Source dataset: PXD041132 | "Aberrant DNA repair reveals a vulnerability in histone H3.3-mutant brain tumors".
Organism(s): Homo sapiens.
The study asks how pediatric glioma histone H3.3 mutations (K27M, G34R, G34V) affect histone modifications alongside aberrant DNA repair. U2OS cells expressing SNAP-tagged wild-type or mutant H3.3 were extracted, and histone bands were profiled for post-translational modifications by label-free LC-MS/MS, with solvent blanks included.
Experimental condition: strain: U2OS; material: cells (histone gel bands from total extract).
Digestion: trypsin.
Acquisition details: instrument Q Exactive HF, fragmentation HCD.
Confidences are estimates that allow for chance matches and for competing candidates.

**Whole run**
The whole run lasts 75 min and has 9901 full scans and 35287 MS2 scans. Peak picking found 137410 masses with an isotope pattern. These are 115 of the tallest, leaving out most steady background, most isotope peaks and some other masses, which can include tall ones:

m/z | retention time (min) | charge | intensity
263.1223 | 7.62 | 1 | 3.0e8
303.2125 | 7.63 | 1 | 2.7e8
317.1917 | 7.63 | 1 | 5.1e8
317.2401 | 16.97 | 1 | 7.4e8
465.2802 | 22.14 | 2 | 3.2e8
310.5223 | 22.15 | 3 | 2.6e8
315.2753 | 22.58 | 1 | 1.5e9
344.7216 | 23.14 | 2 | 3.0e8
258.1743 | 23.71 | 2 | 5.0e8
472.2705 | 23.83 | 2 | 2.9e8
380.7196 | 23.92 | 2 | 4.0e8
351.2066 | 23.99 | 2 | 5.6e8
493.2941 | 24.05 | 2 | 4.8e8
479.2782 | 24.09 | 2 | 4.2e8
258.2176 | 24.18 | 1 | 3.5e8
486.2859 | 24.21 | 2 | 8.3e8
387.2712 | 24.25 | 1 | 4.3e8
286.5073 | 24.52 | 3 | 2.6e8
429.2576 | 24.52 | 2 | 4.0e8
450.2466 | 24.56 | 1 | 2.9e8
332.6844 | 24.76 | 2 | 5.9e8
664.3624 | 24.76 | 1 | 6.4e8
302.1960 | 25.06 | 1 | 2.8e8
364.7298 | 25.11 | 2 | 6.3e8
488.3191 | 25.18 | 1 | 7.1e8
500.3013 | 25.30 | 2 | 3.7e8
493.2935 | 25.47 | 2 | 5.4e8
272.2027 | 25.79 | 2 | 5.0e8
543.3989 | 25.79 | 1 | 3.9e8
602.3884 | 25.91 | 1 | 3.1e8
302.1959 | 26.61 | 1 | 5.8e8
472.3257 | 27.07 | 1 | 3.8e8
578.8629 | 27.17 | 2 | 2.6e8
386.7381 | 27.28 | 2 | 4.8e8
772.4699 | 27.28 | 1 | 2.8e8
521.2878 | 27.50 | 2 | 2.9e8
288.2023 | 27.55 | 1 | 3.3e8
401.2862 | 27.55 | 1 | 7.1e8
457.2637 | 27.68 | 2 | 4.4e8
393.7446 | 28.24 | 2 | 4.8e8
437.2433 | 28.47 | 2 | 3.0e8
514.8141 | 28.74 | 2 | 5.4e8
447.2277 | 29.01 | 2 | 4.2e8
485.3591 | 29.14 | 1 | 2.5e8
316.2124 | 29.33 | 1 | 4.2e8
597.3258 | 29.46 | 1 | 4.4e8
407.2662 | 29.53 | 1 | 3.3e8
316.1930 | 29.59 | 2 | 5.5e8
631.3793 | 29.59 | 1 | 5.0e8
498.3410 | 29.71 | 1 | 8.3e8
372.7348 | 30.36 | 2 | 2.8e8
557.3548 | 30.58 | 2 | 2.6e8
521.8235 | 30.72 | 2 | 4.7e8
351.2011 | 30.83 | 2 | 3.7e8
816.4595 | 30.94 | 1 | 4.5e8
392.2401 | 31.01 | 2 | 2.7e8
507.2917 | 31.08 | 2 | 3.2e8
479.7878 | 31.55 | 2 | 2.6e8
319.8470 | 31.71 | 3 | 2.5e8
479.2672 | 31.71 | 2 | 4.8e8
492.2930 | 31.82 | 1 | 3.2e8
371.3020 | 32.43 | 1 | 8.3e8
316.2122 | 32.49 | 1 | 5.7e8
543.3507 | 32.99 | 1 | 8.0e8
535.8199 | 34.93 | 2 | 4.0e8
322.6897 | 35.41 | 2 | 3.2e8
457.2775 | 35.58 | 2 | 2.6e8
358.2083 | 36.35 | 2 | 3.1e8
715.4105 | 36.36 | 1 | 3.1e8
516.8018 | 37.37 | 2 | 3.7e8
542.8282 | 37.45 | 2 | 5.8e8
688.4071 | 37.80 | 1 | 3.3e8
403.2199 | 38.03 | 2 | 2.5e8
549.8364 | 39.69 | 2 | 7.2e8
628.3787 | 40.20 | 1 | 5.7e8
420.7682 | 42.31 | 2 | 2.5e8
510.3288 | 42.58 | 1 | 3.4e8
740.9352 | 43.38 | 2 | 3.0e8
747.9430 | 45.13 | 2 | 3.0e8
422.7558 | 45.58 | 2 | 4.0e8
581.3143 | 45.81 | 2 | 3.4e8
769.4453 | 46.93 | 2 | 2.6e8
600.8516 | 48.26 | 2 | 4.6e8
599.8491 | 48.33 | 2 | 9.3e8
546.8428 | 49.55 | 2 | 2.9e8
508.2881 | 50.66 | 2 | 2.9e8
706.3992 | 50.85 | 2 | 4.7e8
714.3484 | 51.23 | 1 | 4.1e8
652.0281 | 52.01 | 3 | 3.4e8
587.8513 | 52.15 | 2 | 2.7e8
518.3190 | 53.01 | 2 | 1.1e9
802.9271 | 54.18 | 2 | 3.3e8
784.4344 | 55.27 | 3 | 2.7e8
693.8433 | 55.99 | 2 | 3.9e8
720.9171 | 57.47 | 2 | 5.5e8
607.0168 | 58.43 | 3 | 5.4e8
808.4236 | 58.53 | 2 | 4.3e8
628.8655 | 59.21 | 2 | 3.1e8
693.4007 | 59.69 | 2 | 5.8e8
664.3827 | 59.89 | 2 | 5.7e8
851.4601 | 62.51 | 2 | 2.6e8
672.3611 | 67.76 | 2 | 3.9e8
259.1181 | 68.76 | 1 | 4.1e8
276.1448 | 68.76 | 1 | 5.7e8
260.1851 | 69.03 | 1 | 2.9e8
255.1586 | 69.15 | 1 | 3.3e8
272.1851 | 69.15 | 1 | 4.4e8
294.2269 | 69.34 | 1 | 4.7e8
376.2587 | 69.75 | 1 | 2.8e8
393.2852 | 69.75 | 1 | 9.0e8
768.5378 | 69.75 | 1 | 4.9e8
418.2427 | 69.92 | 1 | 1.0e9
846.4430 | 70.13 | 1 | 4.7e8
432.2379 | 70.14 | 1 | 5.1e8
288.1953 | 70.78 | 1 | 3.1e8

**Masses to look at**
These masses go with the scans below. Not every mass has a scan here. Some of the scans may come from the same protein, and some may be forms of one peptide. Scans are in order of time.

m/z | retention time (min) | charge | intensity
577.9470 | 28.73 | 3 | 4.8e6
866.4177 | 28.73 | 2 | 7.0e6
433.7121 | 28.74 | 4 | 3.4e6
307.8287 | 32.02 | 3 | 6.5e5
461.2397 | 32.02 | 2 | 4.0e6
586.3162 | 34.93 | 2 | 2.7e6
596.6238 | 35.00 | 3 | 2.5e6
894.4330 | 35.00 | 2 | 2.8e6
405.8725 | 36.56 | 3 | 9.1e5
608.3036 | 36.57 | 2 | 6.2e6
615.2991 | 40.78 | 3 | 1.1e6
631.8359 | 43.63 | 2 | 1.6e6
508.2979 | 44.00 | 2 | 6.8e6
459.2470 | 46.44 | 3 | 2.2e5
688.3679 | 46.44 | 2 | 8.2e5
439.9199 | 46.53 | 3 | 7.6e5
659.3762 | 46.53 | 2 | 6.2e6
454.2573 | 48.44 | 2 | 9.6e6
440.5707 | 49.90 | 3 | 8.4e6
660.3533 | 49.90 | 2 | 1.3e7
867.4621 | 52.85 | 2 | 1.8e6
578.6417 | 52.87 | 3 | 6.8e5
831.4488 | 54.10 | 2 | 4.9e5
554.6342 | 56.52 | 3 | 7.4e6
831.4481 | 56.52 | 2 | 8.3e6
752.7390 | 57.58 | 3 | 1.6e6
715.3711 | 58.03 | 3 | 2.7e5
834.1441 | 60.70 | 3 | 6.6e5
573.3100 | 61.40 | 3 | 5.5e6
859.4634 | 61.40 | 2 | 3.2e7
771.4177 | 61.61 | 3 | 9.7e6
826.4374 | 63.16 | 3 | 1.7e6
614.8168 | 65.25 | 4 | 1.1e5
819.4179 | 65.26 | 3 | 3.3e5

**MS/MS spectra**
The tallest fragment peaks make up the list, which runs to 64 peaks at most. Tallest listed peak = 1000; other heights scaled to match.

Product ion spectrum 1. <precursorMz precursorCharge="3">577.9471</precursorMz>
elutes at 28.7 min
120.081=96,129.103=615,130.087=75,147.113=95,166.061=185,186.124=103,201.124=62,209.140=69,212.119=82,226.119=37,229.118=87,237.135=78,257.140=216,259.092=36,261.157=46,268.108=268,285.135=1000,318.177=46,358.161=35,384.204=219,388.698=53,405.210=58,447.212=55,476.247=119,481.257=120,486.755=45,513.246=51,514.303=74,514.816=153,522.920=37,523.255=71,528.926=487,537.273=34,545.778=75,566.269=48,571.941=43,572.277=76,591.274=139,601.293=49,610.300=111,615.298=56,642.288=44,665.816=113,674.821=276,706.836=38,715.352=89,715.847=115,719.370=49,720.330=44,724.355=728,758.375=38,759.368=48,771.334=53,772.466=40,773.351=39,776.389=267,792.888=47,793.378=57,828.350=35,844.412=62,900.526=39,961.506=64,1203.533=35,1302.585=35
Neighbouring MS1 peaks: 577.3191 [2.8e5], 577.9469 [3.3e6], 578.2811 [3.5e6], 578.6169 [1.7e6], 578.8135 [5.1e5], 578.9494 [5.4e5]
Candidate: FHVEEEGKGKDASGNK, 99%
From: Phosphoglycerate kinase 1 (PGK1, P00558)
Assignments: 285.14 (b2), 724.36 (y14++), 129.10 (y1-H2O), 528.93 (y15+++), 674.82 (y13++), 776.39 (y8), 384.20 (b3), 257.14 (a2), 591.27 (y6), 481.26 (y10++), 476.25 (y5), 715.85 (y14-NH3++), 665.82 (y13-H2O++), 610.30 (y12++), 186.12 (int. GK), 120.08 (imm. F), 147.11 (y1), 715.35 (y14-H2O++), 229.12 (int. VE), 237.14 (int. HV), 572.28 (precursor-NH3+++), 545.78 (y11++), 130.09 (y1-NH3), 209.14 (int. HV-CO), 961.51 (y10), 201.12 (int. VE-CO), 405.21 (y4), 771.33 (b6), 388.70 (y8++), 513.25 (b4), 601.29 (y12-H2O++), 719.37 (y7), 759.37 (y8-NH3), 792.89 (y15++), 261.16 (y2), 318.18 (y3), 642.29 (b5), 571.94 (precursor-H2O+++), 758.38 (y8-H2O), 259.09 (int. EE), 358.16 (int. VEE), 828.35 (b7)

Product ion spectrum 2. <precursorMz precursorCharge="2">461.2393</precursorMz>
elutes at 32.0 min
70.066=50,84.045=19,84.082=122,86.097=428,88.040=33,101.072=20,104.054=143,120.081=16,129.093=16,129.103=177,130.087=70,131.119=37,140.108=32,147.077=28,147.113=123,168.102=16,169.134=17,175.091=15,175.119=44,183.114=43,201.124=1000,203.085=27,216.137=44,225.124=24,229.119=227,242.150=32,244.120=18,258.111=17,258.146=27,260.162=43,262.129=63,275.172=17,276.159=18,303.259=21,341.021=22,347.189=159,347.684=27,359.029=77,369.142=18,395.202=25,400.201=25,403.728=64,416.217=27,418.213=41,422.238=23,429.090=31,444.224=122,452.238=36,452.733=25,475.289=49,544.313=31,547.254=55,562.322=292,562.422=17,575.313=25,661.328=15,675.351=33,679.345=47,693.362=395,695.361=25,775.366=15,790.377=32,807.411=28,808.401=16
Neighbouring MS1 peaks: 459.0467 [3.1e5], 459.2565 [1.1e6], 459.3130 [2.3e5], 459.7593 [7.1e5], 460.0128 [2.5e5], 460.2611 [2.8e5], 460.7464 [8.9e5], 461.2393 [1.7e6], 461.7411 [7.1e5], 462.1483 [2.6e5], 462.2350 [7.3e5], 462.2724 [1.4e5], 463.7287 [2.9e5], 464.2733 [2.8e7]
Candidate: DLMSKAEK, 99%
From: Phosphoglycerate kinase 1 (PGK1, P00558)
Assignments: 201.12 (a2), 86.10 (imm. L/I), 693.36 (y6), 562.32 (y5), 229.12 (b2), 129.10 (y1-H2O), 104.05 (imm. M), 147.11 (y1), 84.08 (imm. K-NH3), 130.09 (y1-NH3), 403.73 (y7++), 475.29 (y4), 216.14 (int. SK), 418.21 (int. MSKA), 452.24 (precursor-H2O++), 88.04 (a1), 675.35 (y6-H2O), 544.31 (y5-H2O), 258.15 (y2-H2O), 416.22 (int. SKAE), 84.05 (imm. E-H2O), 276.16 (y2), 775.37 (b7)

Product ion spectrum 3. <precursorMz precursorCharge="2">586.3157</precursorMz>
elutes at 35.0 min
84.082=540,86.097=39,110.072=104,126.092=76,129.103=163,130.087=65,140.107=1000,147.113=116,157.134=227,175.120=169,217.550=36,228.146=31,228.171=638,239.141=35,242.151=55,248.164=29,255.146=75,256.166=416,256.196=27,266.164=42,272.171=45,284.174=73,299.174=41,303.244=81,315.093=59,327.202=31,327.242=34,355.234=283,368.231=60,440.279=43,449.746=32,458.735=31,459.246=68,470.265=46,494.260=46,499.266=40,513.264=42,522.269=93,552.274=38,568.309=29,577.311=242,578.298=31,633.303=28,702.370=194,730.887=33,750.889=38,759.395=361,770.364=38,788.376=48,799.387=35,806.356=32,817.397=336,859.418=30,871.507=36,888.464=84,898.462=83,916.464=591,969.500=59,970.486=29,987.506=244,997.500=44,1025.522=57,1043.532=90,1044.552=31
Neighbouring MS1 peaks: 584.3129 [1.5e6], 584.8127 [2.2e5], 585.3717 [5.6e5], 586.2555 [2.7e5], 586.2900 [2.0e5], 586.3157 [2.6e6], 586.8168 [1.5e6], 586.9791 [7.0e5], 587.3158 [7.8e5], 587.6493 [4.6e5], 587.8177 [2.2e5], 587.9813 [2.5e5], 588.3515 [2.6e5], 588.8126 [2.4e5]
Candidate: K[Propionyl]AVDDFRHK, 90%
From: V-type proton ATPase subunit C 1 (ATP6V1C1, P21283)
Assignments: 228.17 (a2), 916.46 (y7), 84.08 (imm. K-NH3), 256.17 (b2), 817.40 (y6), 355.23 (b3), 987.51 (y8), 577.31 (precursor-H2O++), 157.13 (a1), 702.37 (y5), 129.10 (y1-H2O), 147.11 (y1), 110.07 (imm. H), 888.46 (b7), 898.46 (y7-H2O), 284.17 (y2), 130.09 (y1-NH3), 969.50 (y8-H2O), 1025.52 (b8), 470.27 (b4), 494.26 (y8++), 440.28 (y3), 266.16 (y2-H2O), 513.26 (b8++), 239.14 (b2-NH3), 799.39 (y6-H2O), 327.24 (a3), 458.74 (y7++), 970.49 (y8-NH3)

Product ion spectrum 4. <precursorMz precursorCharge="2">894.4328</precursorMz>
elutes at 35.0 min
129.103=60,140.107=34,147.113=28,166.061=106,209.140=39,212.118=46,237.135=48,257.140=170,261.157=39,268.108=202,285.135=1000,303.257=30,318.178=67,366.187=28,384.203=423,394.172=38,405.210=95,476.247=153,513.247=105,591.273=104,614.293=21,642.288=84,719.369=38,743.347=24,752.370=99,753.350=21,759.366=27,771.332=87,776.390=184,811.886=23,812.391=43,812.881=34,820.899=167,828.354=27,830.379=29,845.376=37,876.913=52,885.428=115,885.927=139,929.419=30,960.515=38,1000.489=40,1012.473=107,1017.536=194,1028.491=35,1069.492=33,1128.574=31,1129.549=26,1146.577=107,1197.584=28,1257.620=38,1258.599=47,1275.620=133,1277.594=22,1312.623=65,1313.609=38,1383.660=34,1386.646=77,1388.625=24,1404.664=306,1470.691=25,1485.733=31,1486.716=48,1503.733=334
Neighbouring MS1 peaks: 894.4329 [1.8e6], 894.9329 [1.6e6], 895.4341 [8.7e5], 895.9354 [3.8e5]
Relative to scan 1, this peptide measures about 56.03 Da heavier. The peaks in common include scan 1's y1, y2, y3, y4, y5, y6, y7 and y8. Shifted by that mass, divided by the ion's charge: that scan's y10 to 1017.54, y14++ to 752.37, y15++ to 820.90.
Candidate: FHVEEEGK[Propionyl]GKDASGNK, 90%
From: Phosphoglycerate kinase 1 (PGK1, P00558)
Assignments: 285.14 (b2), 384.20 (b3), 1503.73 (y14), 1404.66 (y13), 1017.54 (y10), 776.39 (y8), 257.14 (a2), 820.90 (y15++), 476.25 (y5), 885.93 (precursor-NH3++), 1275.62 (y12), 885.43 (precursor-H2O++), 1012.47 (b8), 1146.58 (y11), 513.25 (b4), 591.27 (y6), 752.37 (y14++), 405.21 (y4), 771.33 (b6), 642.29 (b5), 1386.65 (y13-H2O), 318.18 (y3), 1312.62 (b11), 129.10 (y1-H2O), 237.14 (int. HV), 1486.72 (y14-NH3), 1258.60 (y12-NH3), 812.39 (y15-NH3++), 209.14 (int. HV-CO), 261.16 (y2), 719.37 (y7), 1257.62 (y12-H2O), 960.52 (y9), 1383.66 (b12), 1069.49 (b9), 1485.73 (y14-H2O), 1128.57 (y11-H2O), 147.11 (y1), 1197.58 (b10), 828.35 (b7), 759.37 (y8-NH3), 1129.55 (y11-NH3), 1470.69 (b13), 811.89 (y15-H2O++), 614.29 (a5)

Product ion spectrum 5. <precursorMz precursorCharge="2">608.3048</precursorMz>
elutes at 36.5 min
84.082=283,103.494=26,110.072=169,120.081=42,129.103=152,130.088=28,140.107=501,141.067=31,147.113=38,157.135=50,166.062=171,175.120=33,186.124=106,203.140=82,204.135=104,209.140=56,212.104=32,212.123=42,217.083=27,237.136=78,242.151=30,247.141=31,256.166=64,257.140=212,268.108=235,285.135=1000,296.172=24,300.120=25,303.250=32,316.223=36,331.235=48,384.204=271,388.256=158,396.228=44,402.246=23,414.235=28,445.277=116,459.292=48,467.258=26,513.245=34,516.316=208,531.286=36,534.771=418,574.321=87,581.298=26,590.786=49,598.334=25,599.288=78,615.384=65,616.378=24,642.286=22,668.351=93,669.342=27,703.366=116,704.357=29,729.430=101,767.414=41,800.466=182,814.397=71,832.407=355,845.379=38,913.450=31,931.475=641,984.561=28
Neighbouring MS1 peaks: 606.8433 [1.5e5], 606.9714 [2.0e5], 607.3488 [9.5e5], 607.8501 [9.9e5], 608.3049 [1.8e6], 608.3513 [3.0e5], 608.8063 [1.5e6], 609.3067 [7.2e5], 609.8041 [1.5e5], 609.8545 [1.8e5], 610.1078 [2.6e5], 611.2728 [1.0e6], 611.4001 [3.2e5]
Compared with scan 4, the neutral mass is about 572.26 Da lighter. The peaks in common include that scan's b2, b3, b4, b5 and y1. Shifted by that mass: that scan's y8 to 204.14 (y2 here), y9 to 388.26 (y3 here), y10 to 445.28 (y4 here), y11 to 574.32 (y5 here), y12 to 703.37 (y6 here).
Candidate: FHVEEEGK[Propionyl]GK, 90%
From: Phosphoglycerate kinase 1 (PGK1, P00558)
Assignments: 285.14 (b2), 931.48 (y8), 534.77 (y9++), 832.41 (y7), 84.08 (imm. K-NH3), 384.20 (b3), 257.14 (a2), 110.07 (imm. H), 388.26 (y3), 129.10 (y1-H2O), 703.37 (y6), 445.28 (y4), 186.12 (y2-H2O), 204.14 (y2), 574.32 (y5), 237.14 (int. HV), 814.40 (y7-H2O), 209.14 (int. HV-CO), 120.08 (imm. F), 147.11 (y1), 513.25 (b4), 242.15 (int. GK[Propionyl]), 130.09 (y1-NH3), 642.29 (b5)

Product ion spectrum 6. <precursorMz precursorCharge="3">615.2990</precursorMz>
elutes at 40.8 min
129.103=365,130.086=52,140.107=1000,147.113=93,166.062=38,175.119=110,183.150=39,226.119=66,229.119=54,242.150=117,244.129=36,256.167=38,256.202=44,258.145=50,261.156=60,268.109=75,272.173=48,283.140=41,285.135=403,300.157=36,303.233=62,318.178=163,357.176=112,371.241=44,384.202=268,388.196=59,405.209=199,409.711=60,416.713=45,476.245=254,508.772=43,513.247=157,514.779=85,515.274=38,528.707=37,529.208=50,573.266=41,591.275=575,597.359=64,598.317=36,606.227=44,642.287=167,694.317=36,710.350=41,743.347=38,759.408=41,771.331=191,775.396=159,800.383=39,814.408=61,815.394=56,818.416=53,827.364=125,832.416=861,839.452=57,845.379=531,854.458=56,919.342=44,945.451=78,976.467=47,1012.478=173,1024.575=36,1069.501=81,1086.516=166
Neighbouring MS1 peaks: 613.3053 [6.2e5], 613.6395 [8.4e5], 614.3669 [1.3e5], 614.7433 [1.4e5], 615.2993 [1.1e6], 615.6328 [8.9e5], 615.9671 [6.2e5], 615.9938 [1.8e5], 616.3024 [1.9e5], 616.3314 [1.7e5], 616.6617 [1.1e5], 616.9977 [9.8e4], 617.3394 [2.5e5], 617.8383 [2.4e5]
Against scan 4, this peptide measures about 56.02 Da heavier. Shared peaks include scan 4's b8, b9, y1, y2, y3, y4, y5 and y6. Moved by the same mass: scan 4's y7 to 775.40, y8 to 832.42.
Candidate: FHVEEEGK[Propionyl]GK[Propionyl]DASGNK, 90%
From: Phosphoglycerate kinase 1 (PGK1, P00558)
Assignments: 832.42 (y8), 591.28 (y6), 285.14 (b2), 129.10 (y1-H2O), 384.20 (b3), 476.25 (y5), 405.21 (y4), 771.33 (b6), 1012.48 (b8), 642.29 (b5), 318.18 (y3), 775.40 (y7), 513.25 (b4), 242.15 (int. GK[Propionyl]), 357.18 (int. GK[Propionyl]D), 147.11 (y1), 1069.50 (b9), 814.41 (y8-H2O), 261.16 (y2), 388.20 (y7++), 815.39 (y8-NH3), 229.12 (int. VE), 130.09 (y1-NH3), 416.71 (y8++), 508.77 (y9++), 573.27 (y6-H2O), 244.13 (y2-NH3), 300.16 (int. K[Propionyl]D)

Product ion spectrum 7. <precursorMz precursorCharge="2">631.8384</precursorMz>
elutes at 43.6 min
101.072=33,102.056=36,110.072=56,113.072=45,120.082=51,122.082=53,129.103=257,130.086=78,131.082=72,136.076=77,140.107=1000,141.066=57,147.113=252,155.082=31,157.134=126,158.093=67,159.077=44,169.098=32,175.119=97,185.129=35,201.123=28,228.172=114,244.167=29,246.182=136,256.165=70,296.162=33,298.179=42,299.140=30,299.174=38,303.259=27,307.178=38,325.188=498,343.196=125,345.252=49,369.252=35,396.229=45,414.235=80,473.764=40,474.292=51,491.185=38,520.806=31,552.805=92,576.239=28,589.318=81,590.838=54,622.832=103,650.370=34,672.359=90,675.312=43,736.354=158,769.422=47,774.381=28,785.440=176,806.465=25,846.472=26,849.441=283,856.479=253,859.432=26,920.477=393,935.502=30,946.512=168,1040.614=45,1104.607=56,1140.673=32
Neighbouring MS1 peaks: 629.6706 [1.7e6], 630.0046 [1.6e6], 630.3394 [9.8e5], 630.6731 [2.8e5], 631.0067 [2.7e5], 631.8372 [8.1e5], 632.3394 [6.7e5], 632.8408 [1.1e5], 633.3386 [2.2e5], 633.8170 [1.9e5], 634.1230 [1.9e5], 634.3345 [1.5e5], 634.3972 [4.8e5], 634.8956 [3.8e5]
Candidate: GTK[Propionyl]ALM[Oxidation]DEVVK, 90%
From: Phosphoglycerate kinase 1 (PGK1, P00558)
Assignments: 325.19 (b3-H2O), 920.48 (y8), 849.44 (y7), 129.10 (y1-H2O), 856.48 (y8-CH4SO), 147.11 (y1), 785.44 (y7-CH4SO), 736.35 (y6), 246.18 (y2), 157.13 (int. AL-CO), 343.20 (b3), 228.17 (y2-H2O), 622.83 (precursor-H2O++), 552.81 (y9++), 672.36 (y6-CH4SO), 589.32 (y5), 414.24 (b4), 130.09 (y1-NH3), 131.08 (a2), 256.17 (int. K[Propionyl]A), 141.07 (b2-H2O), 1104.61 (y9), 474.29 (y4), 345.25 (y3), 396.23 (b4-H2O), 159.08 (b2), 491.19 (int. M[Oxidation]DEV), 102.06 (imm. E), 369.25 (int. K[Propionyl]AL), 185.13 (int. AL), 520.81 (y9-CH4SO++)

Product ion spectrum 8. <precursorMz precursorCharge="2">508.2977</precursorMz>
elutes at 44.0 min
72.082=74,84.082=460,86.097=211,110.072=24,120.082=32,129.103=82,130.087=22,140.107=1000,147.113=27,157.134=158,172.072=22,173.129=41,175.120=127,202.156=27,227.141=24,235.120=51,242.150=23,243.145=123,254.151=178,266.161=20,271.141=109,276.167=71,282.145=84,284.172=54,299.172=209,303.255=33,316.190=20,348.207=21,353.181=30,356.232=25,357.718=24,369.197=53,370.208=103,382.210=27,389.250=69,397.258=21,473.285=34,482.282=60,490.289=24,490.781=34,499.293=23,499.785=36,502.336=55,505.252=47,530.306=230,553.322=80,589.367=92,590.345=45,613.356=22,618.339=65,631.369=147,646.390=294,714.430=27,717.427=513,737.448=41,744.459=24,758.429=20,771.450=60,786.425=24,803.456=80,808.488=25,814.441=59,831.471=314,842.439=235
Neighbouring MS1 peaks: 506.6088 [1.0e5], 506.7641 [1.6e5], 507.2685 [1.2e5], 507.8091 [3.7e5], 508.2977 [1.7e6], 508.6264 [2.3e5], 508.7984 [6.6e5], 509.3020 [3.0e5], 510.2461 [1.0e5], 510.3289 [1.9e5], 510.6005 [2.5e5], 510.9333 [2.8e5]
Candidate: K[Propionyl]NAGSLLTR, 85%
From: V-type proton ATPase subunit C 1 (ATP6V1C1, P21283)
Assignments: 717.43 (y7), 831.47 (y8), 646.39 (y6), 86.10 (imm. L/I), 299.17 (b2), 157.13 (a1), 175.12 (y1), 370.21 (b3), 589.37 (y5), 282.15 (b2-NH3), 276.17 (y2), 389.25 (y3), 814.44 (y8-NH3), 502.34 (y4), 499.79 (precursor-NH3++), 353.18 (b3-NH3), 499.29 (precursor-H2O++)

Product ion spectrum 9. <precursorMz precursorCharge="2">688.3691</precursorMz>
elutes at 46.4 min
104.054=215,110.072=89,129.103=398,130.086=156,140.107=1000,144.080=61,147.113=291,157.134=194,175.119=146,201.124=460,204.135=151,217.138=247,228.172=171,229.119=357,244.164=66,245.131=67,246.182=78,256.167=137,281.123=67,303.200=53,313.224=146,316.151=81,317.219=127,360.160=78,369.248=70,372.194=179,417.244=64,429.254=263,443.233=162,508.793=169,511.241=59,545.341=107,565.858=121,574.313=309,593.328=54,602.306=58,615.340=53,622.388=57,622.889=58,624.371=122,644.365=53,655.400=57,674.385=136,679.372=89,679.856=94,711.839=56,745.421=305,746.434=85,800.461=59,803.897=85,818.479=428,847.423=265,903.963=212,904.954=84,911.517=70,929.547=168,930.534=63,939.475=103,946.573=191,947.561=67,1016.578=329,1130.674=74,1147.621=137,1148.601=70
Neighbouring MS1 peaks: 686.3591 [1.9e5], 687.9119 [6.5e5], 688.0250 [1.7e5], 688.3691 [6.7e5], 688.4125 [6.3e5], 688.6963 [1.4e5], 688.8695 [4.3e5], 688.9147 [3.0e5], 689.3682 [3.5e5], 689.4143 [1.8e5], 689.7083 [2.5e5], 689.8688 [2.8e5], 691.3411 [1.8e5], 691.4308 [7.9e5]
Compared with scan 2, the neutral mass is about 454.26 Da heavier. Shared peaks include that scan's b2 and y1. Shifted by that mass: scan 2's y4 to 929.55 (y8 here), y5 to 1016.58 (y9 here), y6 to 1147.62 (y10 here).
Candidate: DLMSK[Propionyl]AEKNGVK, 90%
From: Phosphoglycerate kinase 1 (PGK1, P00558)
Assignments: 201.12 (a2), 129.10 (y1-H2O), 229.12 (b2), 1016.58 (y9), 574.31 (y10++), 745.42 (y7), 147.11 (y1), 104.05 (imm. M), 228.17 (y2-H2O), 508.79 (y9++), 929.55 (y8), 130.09 (y1-NH3), 1147.62 (y10), 674.39 (y6), 545.34 (y5), 679.86 (precursor-NH3++), 360.16 (b3), 246.18 (y2), 417.24 (y4), 303.20 (y3)

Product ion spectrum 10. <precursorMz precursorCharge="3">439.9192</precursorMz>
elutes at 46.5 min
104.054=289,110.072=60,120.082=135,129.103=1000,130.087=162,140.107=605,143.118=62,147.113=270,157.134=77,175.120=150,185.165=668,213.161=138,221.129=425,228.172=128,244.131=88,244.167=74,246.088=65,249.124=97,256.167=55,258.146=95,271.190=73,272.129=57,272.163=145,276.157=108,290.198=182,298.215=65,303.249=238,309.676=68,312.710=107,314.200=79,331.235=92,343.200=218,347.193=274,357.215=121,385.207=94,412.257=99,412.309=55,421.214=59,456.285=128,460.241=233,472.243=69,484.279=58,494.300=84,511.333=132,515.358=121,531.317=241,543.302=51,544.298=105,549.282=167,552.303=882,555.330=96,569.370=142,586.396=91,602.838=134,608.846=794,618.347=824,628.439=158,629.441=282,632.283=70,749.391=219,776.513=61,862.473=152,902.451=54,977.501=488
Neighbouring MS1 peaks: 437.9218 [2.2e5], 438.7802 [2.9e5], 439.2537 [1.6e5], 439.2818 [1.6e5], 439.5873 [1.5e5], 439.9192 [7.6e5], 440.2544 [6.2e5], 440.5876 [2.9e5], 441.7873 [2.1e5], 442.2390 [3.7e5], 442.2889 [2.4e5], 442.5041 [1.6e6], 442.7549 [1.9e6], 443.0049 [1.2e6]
Candidate: IVKDLMSK[Propionyl]AEK, 90%
From: Phosphoglycerate kinase 1 (PGK1, P00558)
Assignments: 129.10 (y1-H2O), 618.35 (y5), 185.17 (a2), 977.50 (y8), 104.05 (imm. M), 347.19 (y3), 147.11 (y1), 531.32 (y4), 749.39 (y6), 343.20 (int. VKD), 130.09 (y1-NH3), 862.47 (y7), 569.37 (b5), 213.16 (b2), 602.84 (y10++), 456.29 (b4), 357.22 (int. KDL), 276.16 (y2), 544.30 (y9-H2O++), 258.15 (y2-H2O), 385.21 (int. K[Propionyl]AE), 472.24 (int. SK[Propionyl]AE), 309.68 (y5++)

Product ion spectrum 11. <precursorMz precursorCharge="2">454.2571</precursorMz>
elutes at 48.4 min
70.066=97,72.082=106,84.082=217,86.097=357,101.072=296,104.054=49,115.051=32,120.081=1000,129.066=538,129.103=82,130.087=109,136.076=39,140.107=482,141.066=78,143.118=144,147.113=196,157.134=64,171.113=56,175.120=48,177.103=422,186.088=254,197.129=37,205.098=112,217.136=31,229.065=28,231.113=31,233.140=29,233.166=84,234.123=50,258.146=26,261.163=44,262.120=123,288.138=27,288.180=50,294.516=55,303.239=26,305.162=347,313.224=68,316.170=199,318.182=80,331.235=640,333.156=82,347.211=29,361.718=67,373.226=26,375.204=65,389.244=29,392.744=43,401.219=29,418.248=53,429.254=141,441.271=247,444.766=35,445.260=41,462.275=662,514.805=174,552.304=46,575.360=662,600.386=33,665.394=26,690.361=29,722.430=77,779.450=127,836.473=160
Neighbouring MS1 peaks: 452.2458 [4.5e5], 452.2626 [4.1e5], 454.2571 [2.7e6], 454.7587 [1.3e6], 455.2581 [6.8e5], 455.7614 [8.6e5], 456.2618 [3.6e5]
Candidate: AGGFLMK[Propionyl]K, 90%
From: Phosphoglycerate kinase 1 (PGK1, P00558)
Assignments: 120.08 (imm. F), 462.28 (y3), 575.36 (y4), 331.24 (y2), 129.07 (b2), 177.10 (int. GF-CO), 86.10 (imm. L/I), 305.16 (a4), 101.07 (a2), 186.09 (b3), 84.08 (imm. K-NH3), 316.17 (int. MK[Propionyl]), 147.11 (y1), 836.47 (y7), 429.25 (int. LMK[Propionyl]), 779.45 (y6), 262.12 (int. GGF), 205.10 (int. GF), 130.09 (y1-NH3), 129.10 (y1-H2O), 333.16 (b4), 318.18 (int. GFL), 722.43 (y5), 313.22 (y2-H2O), 361.72 (y5++), 375.20 (int. GGFL), 288.18 (y4++), 104.05 (imm. M), 115.05 (int. GG)

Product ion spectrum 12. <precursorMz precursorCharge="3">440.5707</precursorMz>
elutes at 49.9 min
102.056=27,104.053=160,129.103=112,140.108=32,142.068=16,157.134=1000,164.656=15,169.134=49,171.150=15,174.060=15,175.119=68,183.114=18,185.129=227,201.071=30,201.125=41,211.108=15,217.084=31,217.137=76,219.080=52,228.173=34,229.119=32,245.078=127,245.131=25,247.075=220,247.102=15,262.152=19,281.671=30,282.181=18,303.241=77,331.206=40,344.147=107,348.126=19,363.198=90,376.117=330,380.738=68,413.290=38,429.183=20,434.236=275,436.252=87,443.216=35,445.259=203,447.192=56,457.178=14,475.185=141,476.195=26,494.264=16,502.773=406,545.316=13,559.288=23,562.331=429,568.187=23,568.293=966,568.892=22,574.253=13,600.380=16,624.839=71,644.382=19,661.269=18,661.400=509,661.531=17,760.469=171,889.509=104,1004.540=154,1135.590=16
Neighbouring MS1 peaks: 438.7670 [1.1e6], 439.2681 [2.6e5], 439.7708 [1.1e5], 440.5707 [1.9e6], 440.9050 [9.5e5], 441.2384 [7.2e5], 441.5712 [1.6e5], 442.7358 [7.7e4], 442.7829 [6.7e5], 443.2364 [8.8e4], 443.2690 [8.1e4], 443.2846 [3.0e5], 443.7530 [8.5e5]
Candidate: ALMDEVVKATSR, 99%
From: Phosphoglycerate kinase 1 (PGK1, P00558)
Assignments: 157.13 (a2), 568.29 (y10++), 661.40 (y6), 562.33 (y5), 502.77 (y9++), 376.12 (int. MDE), 434.24 (y4), 185.13 (b2), 247.08 (int. MD), 445.26 (y8++), 760.47 (y7), 104.05 (imm. M), 1004.54 (y9), 475.19 (int. MDEV), 245.08 (int. DE), 344.15 (int. DEV), 889.51 (y8), 363.20 (y3), 436.25 (y8-H2O++), 217.14 (int. LM-CO), 624.84 (y11++), 175.12 (y1), 380.74 (y7++), 219.08 (int. MD-CO), 201.13 (int. EV-CO), 331.21 (y6++), 443.22 (int. DEVV), 228.17 (int. VK), 229.12 (int. EV), 217.08 (int. DE-CO), 281.67 (y5++), 102.06 (imm. E), 245.13 (int. LM), 559.29 (y10-H2O++), 262.15 (y2), 494.26 (y9-NH3++), 211.11 (int. EV-H2O)

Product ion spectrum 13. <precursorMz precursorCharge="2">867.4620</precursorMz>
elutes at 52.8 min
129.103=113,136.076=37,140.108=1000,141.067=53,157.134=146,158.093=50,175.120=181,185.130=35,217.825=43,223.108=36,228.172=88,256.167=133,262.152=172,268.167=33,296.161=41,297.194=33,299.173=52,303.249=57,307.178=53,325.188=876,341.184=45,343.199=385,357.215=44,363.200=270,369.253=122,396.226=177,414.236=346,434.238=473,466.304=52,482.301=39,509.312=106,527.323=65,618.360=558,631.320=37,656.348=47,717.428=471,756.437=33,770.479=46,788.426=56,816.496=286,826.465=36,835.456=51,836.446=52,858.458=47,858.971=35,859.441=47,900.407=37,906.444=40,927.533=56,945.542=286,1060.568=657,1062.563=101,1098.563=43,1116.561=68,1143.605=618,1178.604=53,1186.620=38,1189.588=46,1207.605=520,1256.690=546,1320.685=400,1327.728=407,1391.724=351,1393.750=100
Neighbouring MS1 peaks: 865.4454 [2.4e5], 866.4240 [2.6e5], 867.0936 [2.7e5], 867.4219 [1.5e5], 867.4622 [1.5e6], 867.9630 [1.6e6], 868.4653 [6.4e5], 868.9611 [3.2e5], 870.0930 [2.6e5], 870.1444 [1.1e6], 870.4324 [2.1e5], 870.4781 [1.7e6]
Against scan 7, the neutral mass is about 471.25 Da heavier. The peaks in common include that scan's b3 and b4. Shifted by that mass: that scan's y1 to 618.36 (y5 here), y2 to 717.43 (y6 here), y3 to 816.50 (y7 here), y4 to 945.54 (y8 here), y5 to 1060.57 (y9 here).
Candidate: GTK[Propionyl]ALM[Oxidation]DEVVK[Propionyl]ATSR, 90%
From: Phosphoglycerate kinase 1 (PGK1, P00558)
Assignments: 325.19 (b3-H2O), 1060.57 (y9), 1143.61 (y10-CH4SO), 618.36 (y5), 1256.69 (y11-CH4SO), 1207.61 (y10), 434.24 (y4), 717.43 (y6), 1327.73 (y12-CH4SO), 1320.69 (y11), 343.20 (b3), 1391.72 (y12), 414.24 (b4), 816.50 (y7), 945.54 (y8), 363.20 (y3), 175.12 (y1), 396.23 (b4-H2O), 262.15 (y2), 157.13 (int. AL-CO), 256.17 (int. K[Propionyl]A), 369.25 (int. K[Propionyl]AL), 509.31 (b5-H2O), 228.17 (int. K[Propionyl]A-CO), 1116.56 (b10), 527.32 (b5), 927.53 (y8-H2O), 788.43 (y13++), 141.07 (b2-H2O), 158.09 (y1-NH3), 858.46 (precursor-H2O++), 656.35 (b6-H2O), 1189.59 (y10-H2O), 357.22 (int. TK[Propionyl]A), 1098.56 (b10-H2O), 185.13 (int. AL)

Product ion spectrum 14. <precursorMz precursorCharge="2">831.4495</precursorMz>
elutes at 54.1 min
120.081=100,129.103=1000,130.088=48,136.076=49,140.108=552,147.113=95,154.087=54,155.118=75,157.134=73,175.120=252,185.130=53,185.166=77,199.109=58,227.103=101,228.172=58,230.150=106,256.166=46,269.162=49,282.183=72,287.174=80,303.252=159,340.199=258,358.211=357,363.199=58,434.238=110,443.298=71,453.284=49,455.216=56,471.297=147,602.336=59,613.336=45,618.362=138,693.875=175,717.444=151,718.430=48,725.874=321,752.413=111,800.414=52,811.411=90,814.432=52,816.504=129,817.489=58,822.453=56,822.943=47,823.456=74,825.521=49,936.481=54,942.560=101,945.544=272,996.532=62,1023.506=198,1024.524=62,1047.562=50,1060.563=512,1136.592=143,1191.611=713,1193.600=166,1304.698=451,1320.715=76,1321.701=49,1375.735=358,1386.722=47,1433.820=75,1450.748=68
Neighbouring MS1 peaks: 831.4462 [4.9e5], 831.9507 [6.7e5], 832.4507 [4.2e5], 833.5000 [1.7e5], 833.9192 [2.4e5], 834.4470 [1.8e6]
Relative to scan 13, the neutral mass is about 72.03 Da lighter. The peaks in common include that scan's y1, y3, y4, y5, y7, y8 and y9. Shifted by that mass, divided by the ion's charge: that scan's y13++ to 752.41.
Candidate: GTKALMDEVVK[Propionyl]ATSR, 90%
From: Phosphoglycerate kinase 1 (PGK1, P00558)
Assignments: 1191.61 (y10), 1060.56 (y9), 1304.70 (y11), 1375.74 (y12), 358.21 (b4), 945.54 (y8), 340.20 (b4-H2O), 175.12 (y1), 471.30 (b5), 618.36 (y5), 816.50 (y7), 752.41 (y13++), 434.24 (y4), 230.15 (int. TK), 287.17 (b3), 157.13 (int. AL-CO), 443.30 (a5), 602.34 (b6), 228.17 (int. K[Propionyl]A-CO), 363.20 (y3), 822.45 (precursor-H2O++), 185.13 (int. AL), 269.16 (b3-H2O), 453.28 (b5-H2O), 822.94 (precursor-NH3++), 256.17 (int. K[Propionyl]A)

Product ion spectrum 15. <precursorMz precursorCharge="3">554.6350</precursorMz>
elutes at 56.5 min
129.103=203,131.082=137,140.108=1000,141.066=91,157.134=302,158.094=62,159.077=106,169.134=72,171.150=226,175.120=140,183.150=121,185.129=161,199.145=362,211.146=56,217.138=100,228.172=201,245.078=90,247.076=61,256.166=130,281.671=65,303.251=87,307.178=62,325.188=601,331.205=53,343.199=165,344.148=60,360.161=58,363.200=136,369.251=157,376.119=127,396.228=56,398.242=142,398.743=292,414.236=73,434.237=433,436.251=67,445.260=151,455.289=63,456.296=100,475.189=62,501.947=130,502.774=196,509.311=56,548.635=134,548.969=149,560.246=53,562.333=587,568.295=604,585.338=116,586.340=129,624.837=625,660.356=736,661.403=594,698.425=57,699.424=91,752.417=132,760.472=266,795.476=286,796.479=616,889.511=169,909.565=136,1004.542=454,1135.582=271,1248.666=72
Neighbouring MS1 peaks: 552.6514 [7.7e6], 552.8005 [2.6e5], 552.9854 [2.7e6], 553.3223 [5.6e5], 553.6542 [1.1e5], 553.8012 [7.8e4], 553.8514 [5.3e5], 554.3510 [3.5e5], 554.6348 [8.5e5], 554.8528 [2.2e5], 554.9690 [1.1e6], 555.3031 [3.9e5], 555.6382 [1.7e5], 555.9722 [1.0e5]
The same neutral mass as scan 14, in a different charge state, but 2 min later. A modification may sit on another residue here, which would move the fragments between the two sites. Recurring here: scan 14's y1, y3, y4 and y13++.
Candidate: GTK[Propionyl]ALMDEVVKATSR, 90%
From: Phosphoglycerate kinase 1 (PGK1, P00558)
Assignments: 660.36 (y12++), 624.84 (y11++), 568.30 (y10++), 325.19 (b3-H2O), 661.40 (y6), 562.33 (y5), 1004.54 (y9), 434.24 (y4), 199.15 (int. VV), 157.13 (int. AL-CO), 1135.58 (y10), 760.47 (y7), 171.15 (int. VV-CO), 228.17 (int. VK), 502.77 (y9++), 889.51 (y8), 343.20 (b3), 185.13 (int. AL), 369.25 (int. K[Propionyl]AL), 445.26 (y8++), 548.97 (precursor-H2O+++ iso1), 175.12 (y1), 131.08 (a2), 363.20 (y3), 548.64 (precursor-H2O+++), 752.42 (y13++), 501.95 (y13+++), 256.17 (int. K[Propionyl]A), 376.12 (int. MDE), 159.08 (b2), 141.07 (b2-H2O), 245.08 (int. DE), 414.24 (b4), 1248.67 (y11), 436.25 (y8-H2O++), 281.67 (y5++), 158.09 (y1-NH3), 475.19 (int. MDEV), 247.08 (int. MD), 344.15 (int. DEV), 360.16 (int. LMD), 396.23 (b4-H2O), 509.31 (b5-H2O), 331.21 (y6++)

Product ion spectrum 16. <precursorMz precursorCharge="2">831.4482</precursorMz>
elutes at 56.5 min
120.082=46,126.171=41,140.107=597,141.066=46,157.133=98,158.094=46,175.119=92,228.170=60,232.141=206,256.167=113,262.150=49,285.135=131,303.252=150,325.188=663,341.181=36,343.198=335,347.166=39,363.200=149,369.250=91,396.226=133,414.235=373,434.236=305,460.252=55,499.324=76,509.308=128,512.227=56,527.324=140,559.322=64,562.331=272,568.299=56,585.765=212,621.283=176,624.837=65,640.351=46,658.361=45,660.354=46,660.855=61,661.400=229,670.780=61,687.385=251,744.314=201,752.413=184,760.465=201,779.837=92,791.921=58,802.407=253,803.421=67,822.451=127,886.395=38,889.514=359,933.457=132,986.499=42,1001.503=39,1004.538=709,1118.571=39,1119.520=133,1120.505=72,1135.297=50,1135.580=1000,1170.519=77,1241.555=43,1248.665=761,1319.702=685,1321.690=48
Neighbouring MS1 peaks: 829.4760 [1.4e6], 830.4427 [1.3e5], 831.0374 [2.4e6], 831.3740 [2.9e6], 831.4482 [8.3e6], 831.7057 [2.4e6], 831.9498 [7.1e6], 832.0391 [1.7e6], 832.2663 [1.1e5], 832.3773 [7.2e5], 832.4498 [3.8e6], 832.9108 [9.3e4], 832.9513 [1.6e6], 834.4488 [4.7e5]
Same neutral mass as scan 15, at another charge and at about the same time. Shared peaks include scan 15's y8, y9, y10, y10++, y11, y11++, y12++ and y13++.
Candidate: GTK[Propionyl]ALMDEVVKATSR, 90%
From: Phosphoglycerate kinase 1 (PGK1, P00558)
Assignments: 1135.58 (y10), 1248.67 (y11), 1004.54 (y9), 1319.70 (y12), 325.19 (b3-H2O), 414.24 (b4), 889.51 (y8), 343.20 (b3), 434.24 (y4), 562.33 (y5), 661.40 (y6), 760.47 (y7), 752.41 (y13++), 363.20 (y3), 527.32 (b5), 396.23 (b4-H2O), 509.31 (b5-H2O), 822.45 (precursor-H2O++), 256.17 (int. K[Propionyl]A), 175.12 (y1), 369.25 (int. K[Propionyl]AL), 499.32 (a5), 624.84 (y11++), 660.86 (y12++ iso1), 228.17 (int. VK), 568.30 (y10++), 262.15 (y2), 158.09 (y1-NH3), 141.07 (b2-H2O), 660.35 (y12++), 640.35 (b6-H2O), 658.36 (b6), 1001.50 (b9)

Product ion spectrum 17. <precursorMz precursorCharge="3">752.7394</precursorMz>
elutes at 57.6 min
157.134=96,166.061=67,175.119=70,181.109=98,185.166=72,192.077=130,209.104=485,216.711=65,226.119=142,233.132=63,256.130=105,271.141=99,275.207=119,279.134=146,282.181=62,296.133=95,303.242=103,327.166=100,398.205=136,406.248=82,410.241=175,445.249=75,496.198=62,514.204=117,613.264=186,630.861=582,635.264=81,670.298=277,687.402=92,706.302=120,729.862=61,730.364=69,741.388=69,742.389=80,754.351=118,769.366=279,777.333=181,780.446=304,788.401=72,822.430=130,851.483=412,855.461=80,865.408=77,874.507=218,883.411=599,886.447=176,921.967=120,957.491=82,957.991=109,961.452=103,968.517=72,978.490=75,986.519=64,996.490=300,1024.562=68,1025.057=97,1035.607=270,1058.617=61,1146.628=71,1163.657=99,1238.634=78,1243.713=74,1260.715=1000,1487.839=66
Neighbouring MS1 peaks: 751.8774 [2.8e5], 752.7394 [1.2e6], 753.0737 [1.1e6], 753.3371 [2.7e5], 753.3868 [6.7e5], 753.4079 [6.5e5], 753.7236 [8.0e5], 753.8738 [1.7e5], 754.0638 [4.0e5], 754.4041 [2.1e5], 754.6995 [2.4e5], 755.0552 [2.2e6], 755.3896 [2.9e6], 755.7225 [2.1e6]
Candidate: AHSSMVGVNLPQK[Propionyl]AGGFLMKK, 90%
From: Phosphoglycerate kinase 1 (PGK1, P00558)
Assignments: 1260.72 (y11), 883.41 (b9), 630.86 (y11++), 209.10 (b2), 851.48 (y8), 780.45 (y7), 996.49 (b10), 769.37 (b8), 670.30 (b7), 1035.61 (y9), 410.24 (int. PQK[Propionyl]), 226.12 (int. PQ), 275.21 (y2), 514.20 (b5), 271.14 (int. GVN), 1163.66 (y10), 181.11 (a2), 1025.06 (y19++ iso1), 296.13 (b3), 687.40 (y12++), 406.25 (y3), 865.41 (b9-H2O), 978.49 (b10-H2O), 1146.63 (y10-NH3), 730.36 (b14-NH3++), 1024.56 (y19++), 1487.84 (y13), 496.20 (b5-H2O)

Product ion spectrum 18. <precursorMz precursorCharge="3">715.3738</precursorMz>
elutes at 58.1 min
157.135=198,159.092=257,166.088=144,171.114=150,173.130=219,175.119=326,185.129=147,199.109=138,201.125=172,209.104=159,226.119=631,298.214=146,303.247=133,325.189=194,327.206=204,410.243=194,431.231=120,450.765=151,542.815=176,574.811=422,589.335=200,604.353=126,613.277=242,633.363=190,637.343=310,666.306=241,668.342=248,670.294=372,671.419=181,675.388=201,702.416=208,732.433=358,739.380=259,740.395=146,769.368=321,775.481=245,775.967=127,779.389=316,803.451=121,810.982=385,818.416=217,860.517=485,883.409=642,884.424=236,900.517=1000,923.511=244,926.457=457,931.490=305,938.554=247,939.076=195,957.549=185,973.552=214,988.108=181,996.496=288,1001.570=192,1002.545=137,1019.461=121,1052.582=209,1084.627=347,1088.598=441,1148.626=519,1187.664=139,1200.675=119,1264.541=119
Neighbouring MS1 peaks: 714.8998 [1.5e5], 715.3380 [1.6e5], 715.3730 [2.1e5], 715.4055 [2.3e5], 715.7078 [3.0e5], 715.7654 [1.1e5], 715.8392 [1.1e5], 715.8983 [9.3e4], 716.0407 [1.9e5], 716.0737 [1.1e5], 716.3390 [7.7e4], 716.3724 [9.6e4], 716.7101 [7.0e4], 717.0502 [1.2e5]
Candidate: AHSSMVGVNLPQK[Propionyl]AGGFLM[Oxidation]K, 40%
From: Phosphoglycerate kinase 1 (PGK1, P00558), if the peptide is right
Assignments: 883.41 (b9), 1148.63 (y10), 574.81 (y10++), 670.29 (b7), 769.37 (b8), 996.50 (b10), 739.38 (y7), 668.34 (y6), 923.51 (y8), 613.28 (b6), 327.21 (int. VNL), 410.24 (int. PQK[Propionyl]), 325.19 (int. NLP), 542.82 (y10-CH4SO++), 209.10 (b2)

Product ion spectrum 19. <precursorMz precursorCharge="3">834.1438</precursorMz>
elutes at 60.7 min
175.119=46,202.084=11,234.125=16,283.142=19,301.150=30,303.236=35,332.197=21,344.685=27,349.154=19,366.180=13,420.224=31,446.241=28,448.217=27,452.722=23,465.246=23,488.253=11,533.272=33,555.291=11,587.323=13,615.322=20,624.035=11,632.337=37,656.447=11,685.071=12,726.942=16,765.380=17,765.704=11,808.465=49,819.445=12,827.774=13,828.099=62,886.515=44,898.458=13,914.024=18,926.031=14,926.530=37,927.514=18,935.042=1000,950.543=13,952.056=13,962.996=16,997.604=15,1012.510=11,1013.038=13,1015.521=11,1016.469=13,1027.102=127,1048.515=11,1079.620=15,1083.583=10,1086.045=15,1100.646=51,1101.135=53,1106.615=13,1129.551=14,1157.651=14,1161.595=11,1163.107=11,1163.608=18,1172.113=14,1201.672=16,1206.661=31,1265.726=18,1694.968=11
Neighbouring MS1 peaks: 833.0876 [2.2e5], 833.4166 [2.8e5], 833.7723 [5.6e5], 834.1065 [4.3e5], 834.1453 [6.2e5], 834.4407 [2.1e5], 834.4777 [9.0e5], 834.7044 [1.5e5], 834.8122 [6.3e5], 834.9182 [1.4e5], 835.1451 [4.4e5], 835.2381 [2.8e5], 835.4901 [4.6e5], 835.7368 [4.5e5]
Candidate: VSNFK[Propionyl]PGVYAVSVTGRLPQGIVR, 40%
From: Transcription elongation factor SPT4 (SUPT4H1, P63272), if the peptide is right
Assignments: 935.04 (y18++), 1027.10 (y19++), 1100.65 (y20++), 808.47 (y15++), 175.12 (y1), 886.52 (y17++), 926.53 (y18-NH3++), 632.34 (b5), 533.27 (int. SNFK[Propionyl]), 420.22 (a4), 301.15 (b3), 446.24 (int. NFK[Propionyl]), 448.22 (b4), 332.20 (int. FK[Propionyl]), 615.32 (b5-NH3), 283.14 (b3-H2O), 349.15 (int. SNF), 1265.73 (y12-NH3), 726.94 (y14++), 1079.62 (y10-NH3), 926.03 (y18-H2O++), 1157.65 (y21++), 587.32 (int. PGVYAV), 202.08 (int. SN), 488.25 (int. PGVYA)

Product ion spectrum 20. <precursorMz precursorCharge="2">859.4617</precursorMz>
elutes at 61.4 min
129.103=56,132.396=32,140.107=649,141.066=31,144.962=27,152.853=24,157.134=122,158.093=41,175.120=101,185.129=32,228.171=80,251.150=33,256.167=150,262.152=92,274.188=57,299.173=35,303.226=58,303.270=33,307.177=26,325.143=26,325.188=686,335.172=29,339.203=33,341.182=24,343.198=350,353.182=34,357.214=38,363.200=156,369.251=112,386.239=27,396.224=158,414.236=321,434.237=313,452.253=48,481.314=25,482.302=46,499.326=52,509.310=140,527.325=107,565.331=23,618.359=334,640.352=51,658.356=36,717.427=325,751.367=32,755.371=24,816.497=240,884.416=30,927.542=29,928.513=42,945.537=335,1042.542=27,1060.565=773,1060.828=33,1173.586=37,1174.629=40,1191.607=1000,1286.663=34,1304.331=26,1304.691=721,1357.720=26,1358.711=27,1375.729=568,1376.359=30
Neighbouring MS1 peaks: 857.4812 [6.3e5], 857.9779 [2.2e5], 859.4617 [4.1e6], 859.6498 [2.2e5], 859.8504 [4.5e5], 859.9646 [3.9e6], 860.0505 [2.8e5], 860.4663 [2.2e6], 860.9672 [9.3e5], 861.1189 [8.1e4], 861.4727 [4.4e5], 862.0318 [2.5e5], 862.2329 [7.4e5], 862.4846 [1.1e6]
Relative to scan 14, this peptide measures about 56.02 Da heavier. Shared peaks include that scan's y4, y5, y7, y8, y9, y10, y11 and y12. Moved by the same mass: scan 14's b3 to 343.20, b4 to 414.24, b5 to 527.33, b6 to 658.36.
Candidate: GTK[Propionyl]ALMDEVVK[Propionyl]ATSR, 90%
From: Phosphoglycerate kinase 1 (PGK1, P00558)
Assignments: 1191.61 (y10), 1060.57 (y9), 1304.69 (y11), 325.19 (b3-H2O), 1375.73 (y12), 343.20 (b3), 945.54 (y8), 618.36 (y5), 717.43 (y6), 414.24 (b4), 434.24 (y4), 816.50 (y7), 396.22 (b4-H2O), 363.20 (y3), 256.17 (int. K[Propionyl]A), 509.31 (b5-H2O), 157.13 (int. AL-CO), 369.25 (int. K[Propionyl]AL), 527.33 (b5), 175.12 (y1), 262.15 (y2), 228.17 (int. K[Propionyl]A-CO), 499.33 (a5), 640.35 (b6-H2O), 928.51 (y8-NH3), 158.09 (y1-NH3), 357.21 (int. TK[Propionyl]A), 1173.59 (y10-H2O), 658.36 (b6), 339.20 (int. TK[Propionyl]A-H2O), 185.13 (int. AL), 141.07 (b2-H2O), 884.42 (b8-H2O), 1358.71 (y12-NH3), 386.24 (a4), 1357.72 (y12-H2O), 755.37 (b7-H2O)

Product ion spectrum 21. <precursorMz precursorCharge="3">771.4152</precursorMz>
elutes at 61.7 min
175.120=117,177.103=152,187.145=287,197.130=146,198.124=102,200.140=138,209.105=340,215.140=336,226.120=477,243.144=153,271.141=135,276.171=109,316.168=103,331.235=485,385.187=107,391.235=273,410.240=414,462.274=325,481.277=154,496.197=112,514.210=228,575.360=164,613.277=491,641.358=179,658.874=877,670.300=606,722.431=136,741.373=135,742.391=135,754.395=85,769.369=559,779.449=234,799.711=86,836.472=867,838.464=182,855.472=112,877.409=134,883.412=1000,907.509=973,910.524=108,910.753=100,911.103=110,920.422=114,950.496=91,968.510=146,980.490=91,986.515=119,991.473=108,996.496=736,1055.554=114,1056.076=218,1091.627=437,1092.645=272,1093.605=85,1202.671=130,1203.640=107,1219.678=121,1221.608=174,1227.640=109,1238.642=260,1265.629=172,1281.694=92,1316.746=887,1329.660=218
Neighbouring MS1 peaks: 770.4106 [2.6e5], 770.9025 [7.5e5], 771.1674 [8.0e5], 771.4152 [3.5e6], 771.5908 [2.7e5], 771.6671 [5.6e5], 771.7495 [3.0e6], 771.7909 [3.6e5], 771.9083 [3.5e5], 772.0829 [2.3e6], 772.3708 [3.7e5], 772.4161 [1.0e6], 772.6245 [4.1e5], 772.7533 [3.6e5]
Against scan 17, this peptide measures about 56.03 Da heavier. Shared peaks include scan 17's b2, b5, b7, b8, b9 and b10. Moved by the same mass: that scan's y2 to 331.24, y3 to 462.27, y7 to 836.47, y8 to 907.51, y9 to 1091.63.
Candidate: AHSSMVGVNLPQK[Propionyl]AGGFLMK[Propionyl]K, 90%
From: Phosphoglycerate kinase 1 (PGK1, P00558)
Assignments: 883.41 (b9), 907.51 (y8), 1316.75 (y11), 658.87 (y11++), 836.47 (y7), 996.50 (b10), 670.30 (b7), 769.37 (b8), 613.28 (b6), 331.24 (y2), 226.12 (int. PQ), 1091.63 (y9), 410.24 (int. PQK[Propionyl]), 209.11 (b2), 462.27 (y3), 779.45 (y6), 514.21 (b5), 1221.61 (b12), 575.36 (y4), 481.28 (int. PQK[Propionyl]A), 722.43 (y5), 271.14 (int. GVN), 741.37 (a8), 1202.67 (y10-NH3), 496.20 (b5-H2O), 385.19 (b8++), 316.17 (int. MK[Propionyl]), 198.12 (int. PQ-CO)

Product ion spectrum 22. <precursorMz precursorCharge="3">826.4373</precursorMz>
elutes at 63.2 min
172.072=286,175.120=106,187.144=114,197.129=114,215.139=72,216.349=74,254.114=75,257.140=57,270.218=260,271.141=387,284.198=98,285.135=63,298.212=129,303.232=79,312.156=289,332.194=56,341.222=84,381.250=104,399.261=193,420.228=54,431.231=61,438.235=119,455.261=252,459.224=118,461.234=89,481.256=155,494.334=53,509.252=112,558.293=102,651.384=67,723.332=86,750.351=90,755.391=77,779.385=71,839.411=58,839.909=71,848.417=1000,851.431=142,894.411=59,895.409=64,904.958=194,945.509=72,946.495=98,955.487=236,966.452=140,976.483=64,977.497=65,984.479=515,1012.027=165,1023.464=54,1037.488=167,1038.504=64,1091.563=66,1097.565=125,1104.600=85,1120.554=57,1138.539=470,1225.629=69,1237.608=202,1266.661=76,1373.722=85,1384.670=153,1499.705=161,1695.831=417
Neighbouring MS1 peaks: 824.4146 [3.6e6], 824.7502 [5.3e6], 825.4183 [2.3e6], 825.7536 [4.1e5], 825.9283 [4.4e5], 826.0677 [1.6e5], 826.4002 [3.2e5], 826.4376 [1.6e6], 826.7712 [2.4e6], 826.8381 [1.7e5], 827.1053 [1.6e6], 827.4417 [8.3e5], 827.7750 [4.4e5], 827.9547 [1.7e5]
Candidate: NGVK[Propionyl]ITLPVDFVTADKFDENAK, 90%
From: Phosphoglycerate kinase 1 (PGK1, P00558)
Assignments: 848.42 (y15++), 1138.54 (y10), 1695.83 (y15), 271.14 (b3), 312.16 (int. PVD), 172.07 (b2), 270.22 (int. K[Propionyl]I-CO), 455.26 (b4), 955.49 (y17++), 1237.61 (y11), 904.96 (y16++), 399.26 (int. K[Propionyl]IT), 1037.49 (y9), 1012.03 (y18++), 1499.71 (y13), 1384.67 (y12), 851.43 (y7), 966.45 (y8), 298.21 (int. K[Propionyl]I), 438.24 (b4-NH3), 459.22 (int. PVDF), 197.13 (int. PV), 187.14 (int. IT-CO), 381.25 (int. K[Propionyl]IT-H2O), 558.29 (int. PVDFV), 284.20 (int. VK[Propionyl]), 750.35 (y13++), 461.23 (y4), 723.33 (y6), 254.11 (b3-NH3), 215.14 (int. IT), 839.91 (y15-NH3++), 651.38 (b6-H2O), 839.41 (y15-H2O++), 332.19 (y3)

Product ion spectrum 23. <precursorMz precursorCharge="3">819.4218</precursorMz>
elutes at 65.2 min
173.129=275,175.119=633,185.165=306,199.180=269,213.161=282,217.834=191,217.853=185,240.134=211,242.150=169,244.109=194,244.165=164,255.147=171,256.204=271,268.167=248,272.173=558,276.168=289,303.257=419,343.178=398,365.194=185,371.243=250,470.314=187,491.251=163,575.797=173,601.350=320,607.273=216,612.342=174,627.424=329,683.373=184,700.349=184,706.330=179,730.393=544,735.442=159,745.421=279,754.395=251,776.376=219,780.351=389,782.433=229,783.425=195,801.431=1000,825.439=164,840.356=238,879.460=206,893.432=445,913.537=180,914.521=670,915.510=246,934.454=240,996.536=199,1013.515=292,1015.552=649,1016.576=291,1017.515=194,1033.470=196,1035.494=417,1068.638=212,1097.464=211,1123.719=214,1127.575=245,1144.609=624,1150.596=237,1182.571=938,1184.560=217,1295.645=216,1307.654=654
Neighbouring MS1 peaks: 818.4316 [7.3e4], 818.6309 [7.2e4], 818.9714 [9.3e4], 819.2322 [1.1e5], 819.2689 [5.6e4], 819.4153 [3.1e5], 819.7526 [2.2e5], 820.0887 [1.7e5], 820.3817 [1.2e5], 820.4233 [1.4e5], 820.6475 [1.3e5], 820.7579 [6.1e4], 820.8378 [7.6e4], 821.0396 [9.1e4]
Candidate: LNHNDWIKQYETLAEMVVPR, 99%
From: V-type proton ATPase subunit C 1 (ATP6V1C1, P21283)
Assignments: 801.43 (y7), 914.52 (y8), 1307.65 (y11), 1015.55 (y9), 175.12 (y1), 1144.61 (y10), 272.17 (y2), 730.39 (y6), 893.43 (b7), 780.35 (b6), 601.35 (y5), 371.24 (y3), 1127.58 (y10-NH3), 783.43 (y7-H2O), 470.31 (y4), 365.19 (b3), 255.15 (y2-NH3)

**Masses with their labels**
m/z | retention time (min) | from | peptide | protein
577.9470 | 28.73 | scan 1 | FHVEEEGKGKDASGNK | PGK1
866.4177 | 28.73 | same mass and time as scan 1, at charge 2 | FHVEEEGKGKDASGNK | PGK1
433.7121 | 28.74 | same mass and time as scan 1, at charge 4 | FHVEEEGKGKDASGNK | PGK1
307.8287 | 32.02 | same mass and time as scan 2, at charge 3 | DLMSKAEK | PGK1
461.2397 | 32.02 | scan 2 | DLMSKAEK | PGK1
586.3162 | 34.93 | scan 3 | K[Propionyl]AVDDFRHK | ATP6V1C1
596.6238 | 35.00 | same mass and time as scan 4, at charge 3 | FHVEEEGK[Propionyl]GKDASGNK | PGK1
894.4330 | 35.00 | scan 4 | FHVEEEGK[Propionyl]GKDASGNK | PGK1
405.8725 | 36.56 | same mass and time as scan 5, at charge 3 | FHVEEEGK[Propionyl]GK | PGK1
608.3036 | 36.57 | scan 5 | FHVEEEGK[Propionyl]GK | PGK1
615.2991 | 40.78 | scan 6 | FHVEEEGK[Propionyl]GK[Propionyl]DASGNK | PGK1
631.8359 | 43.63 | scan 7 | GTK[Propionyl]ALM[Oxidation]DEVVK | PGK1
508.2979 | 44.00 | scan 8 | K[Propionyl]NAGSLLTR | ATP6V1C1
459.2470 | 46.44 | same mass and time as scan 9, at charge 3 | DLMSK[Propionyl]AEKNGVK | PGK1
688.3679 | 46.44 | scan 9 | DLMSK[Propionyl]AEKNGVK | PGK1
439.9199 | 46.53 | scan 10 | IVKDLMSK[Propionyl]AEK | PGK1
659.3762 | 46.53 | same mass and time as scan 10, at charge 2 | IVKDLMSK[Propionyl]AEK | PGK1
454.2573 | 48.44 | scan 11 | AGGFLMK[Propionyl]K | PGK1
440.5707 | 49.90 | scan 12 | ALMDEVVKATSR | PGK1
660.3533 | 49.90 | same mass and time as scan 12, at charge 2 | ALMDEVVKATSR | PGK1
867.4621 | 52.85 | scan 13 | GTK[Propionyl]ALM[Oxidation]DEVVK[Propionyl]ATSR | PGK1
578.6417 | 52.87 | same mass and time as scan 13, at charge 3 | GTK[Propionyl]ALM[Oxidation]DEVVK[Propionyl]ATSR | PGK1
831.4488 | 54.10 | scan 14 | GTKALMDEVVK[Propionyl]ATSR | PGK1
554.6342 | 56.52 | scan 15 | GTK[Propionyl]ALMDEVVKATSR | PGK1
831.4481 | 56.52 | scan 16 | GTK[Propionyl]ALMDEVVKATSR | PGK1
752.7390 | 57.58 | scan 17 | AHSSMVGVNLPQK[Propionyl]AGGFLMKK | PGK1
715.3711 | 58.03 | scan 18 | AHSSMVGVNLPQK[Propionyl]AGGFLM[Oxidation]K (only a guess) | PGK1, if the peptide is right
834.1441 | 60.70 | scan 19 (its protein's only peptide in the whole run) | VSNFK[Propionyl]PGVYAVSVTGRLPQGIVR (only a guess) | SUPT4H1, if the peptide is right (rests on one peptide)
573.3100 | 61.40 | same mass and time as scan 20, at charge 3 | GTK[Propionyl]ALMDEVVK[Propionyl]ATSR | PGK1
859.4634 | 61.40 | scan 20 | GTK[Propionyl]ALMDEVVK[Propionyl]ATSR | PGK1
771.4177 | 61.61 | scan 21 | AHSSMVGVNLPQK[Propionyl]AGGFLMK[Propionyl]K | PGK1
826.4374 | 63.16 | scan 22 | NGVK[Propionyl]ITLPVDFVTADKFDENAK | PGK1
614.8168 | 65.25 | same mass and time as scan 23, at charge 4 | LNHNDWIKQYETLAEMVVPR | ATP6V1C1
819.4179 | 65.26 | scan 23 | LNHNDWIKQYETLAEMVVPR | ATP6V1C1

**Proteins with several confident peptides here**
- Scans 1, 2, 4, 5, 6, 7, 9, 10, 11, 12, 13, 14, 15, 16, 17, 20, 21 and 22: 11 peptides of Phosphoglycerate kinase 1 (PGK1, P00558). These scans cover residues 124-139, 172-192, 265-297 and 351-365 of its 417 residues. Scan 18 may belong here too.
- Scans 3, 8 and 23: 3 peptides of V-type proton ATPase subunit C 1 (ATP6V1C1, P21283). These scans cover residues 156-164, 192-211 and 232-240 of its 382 residues.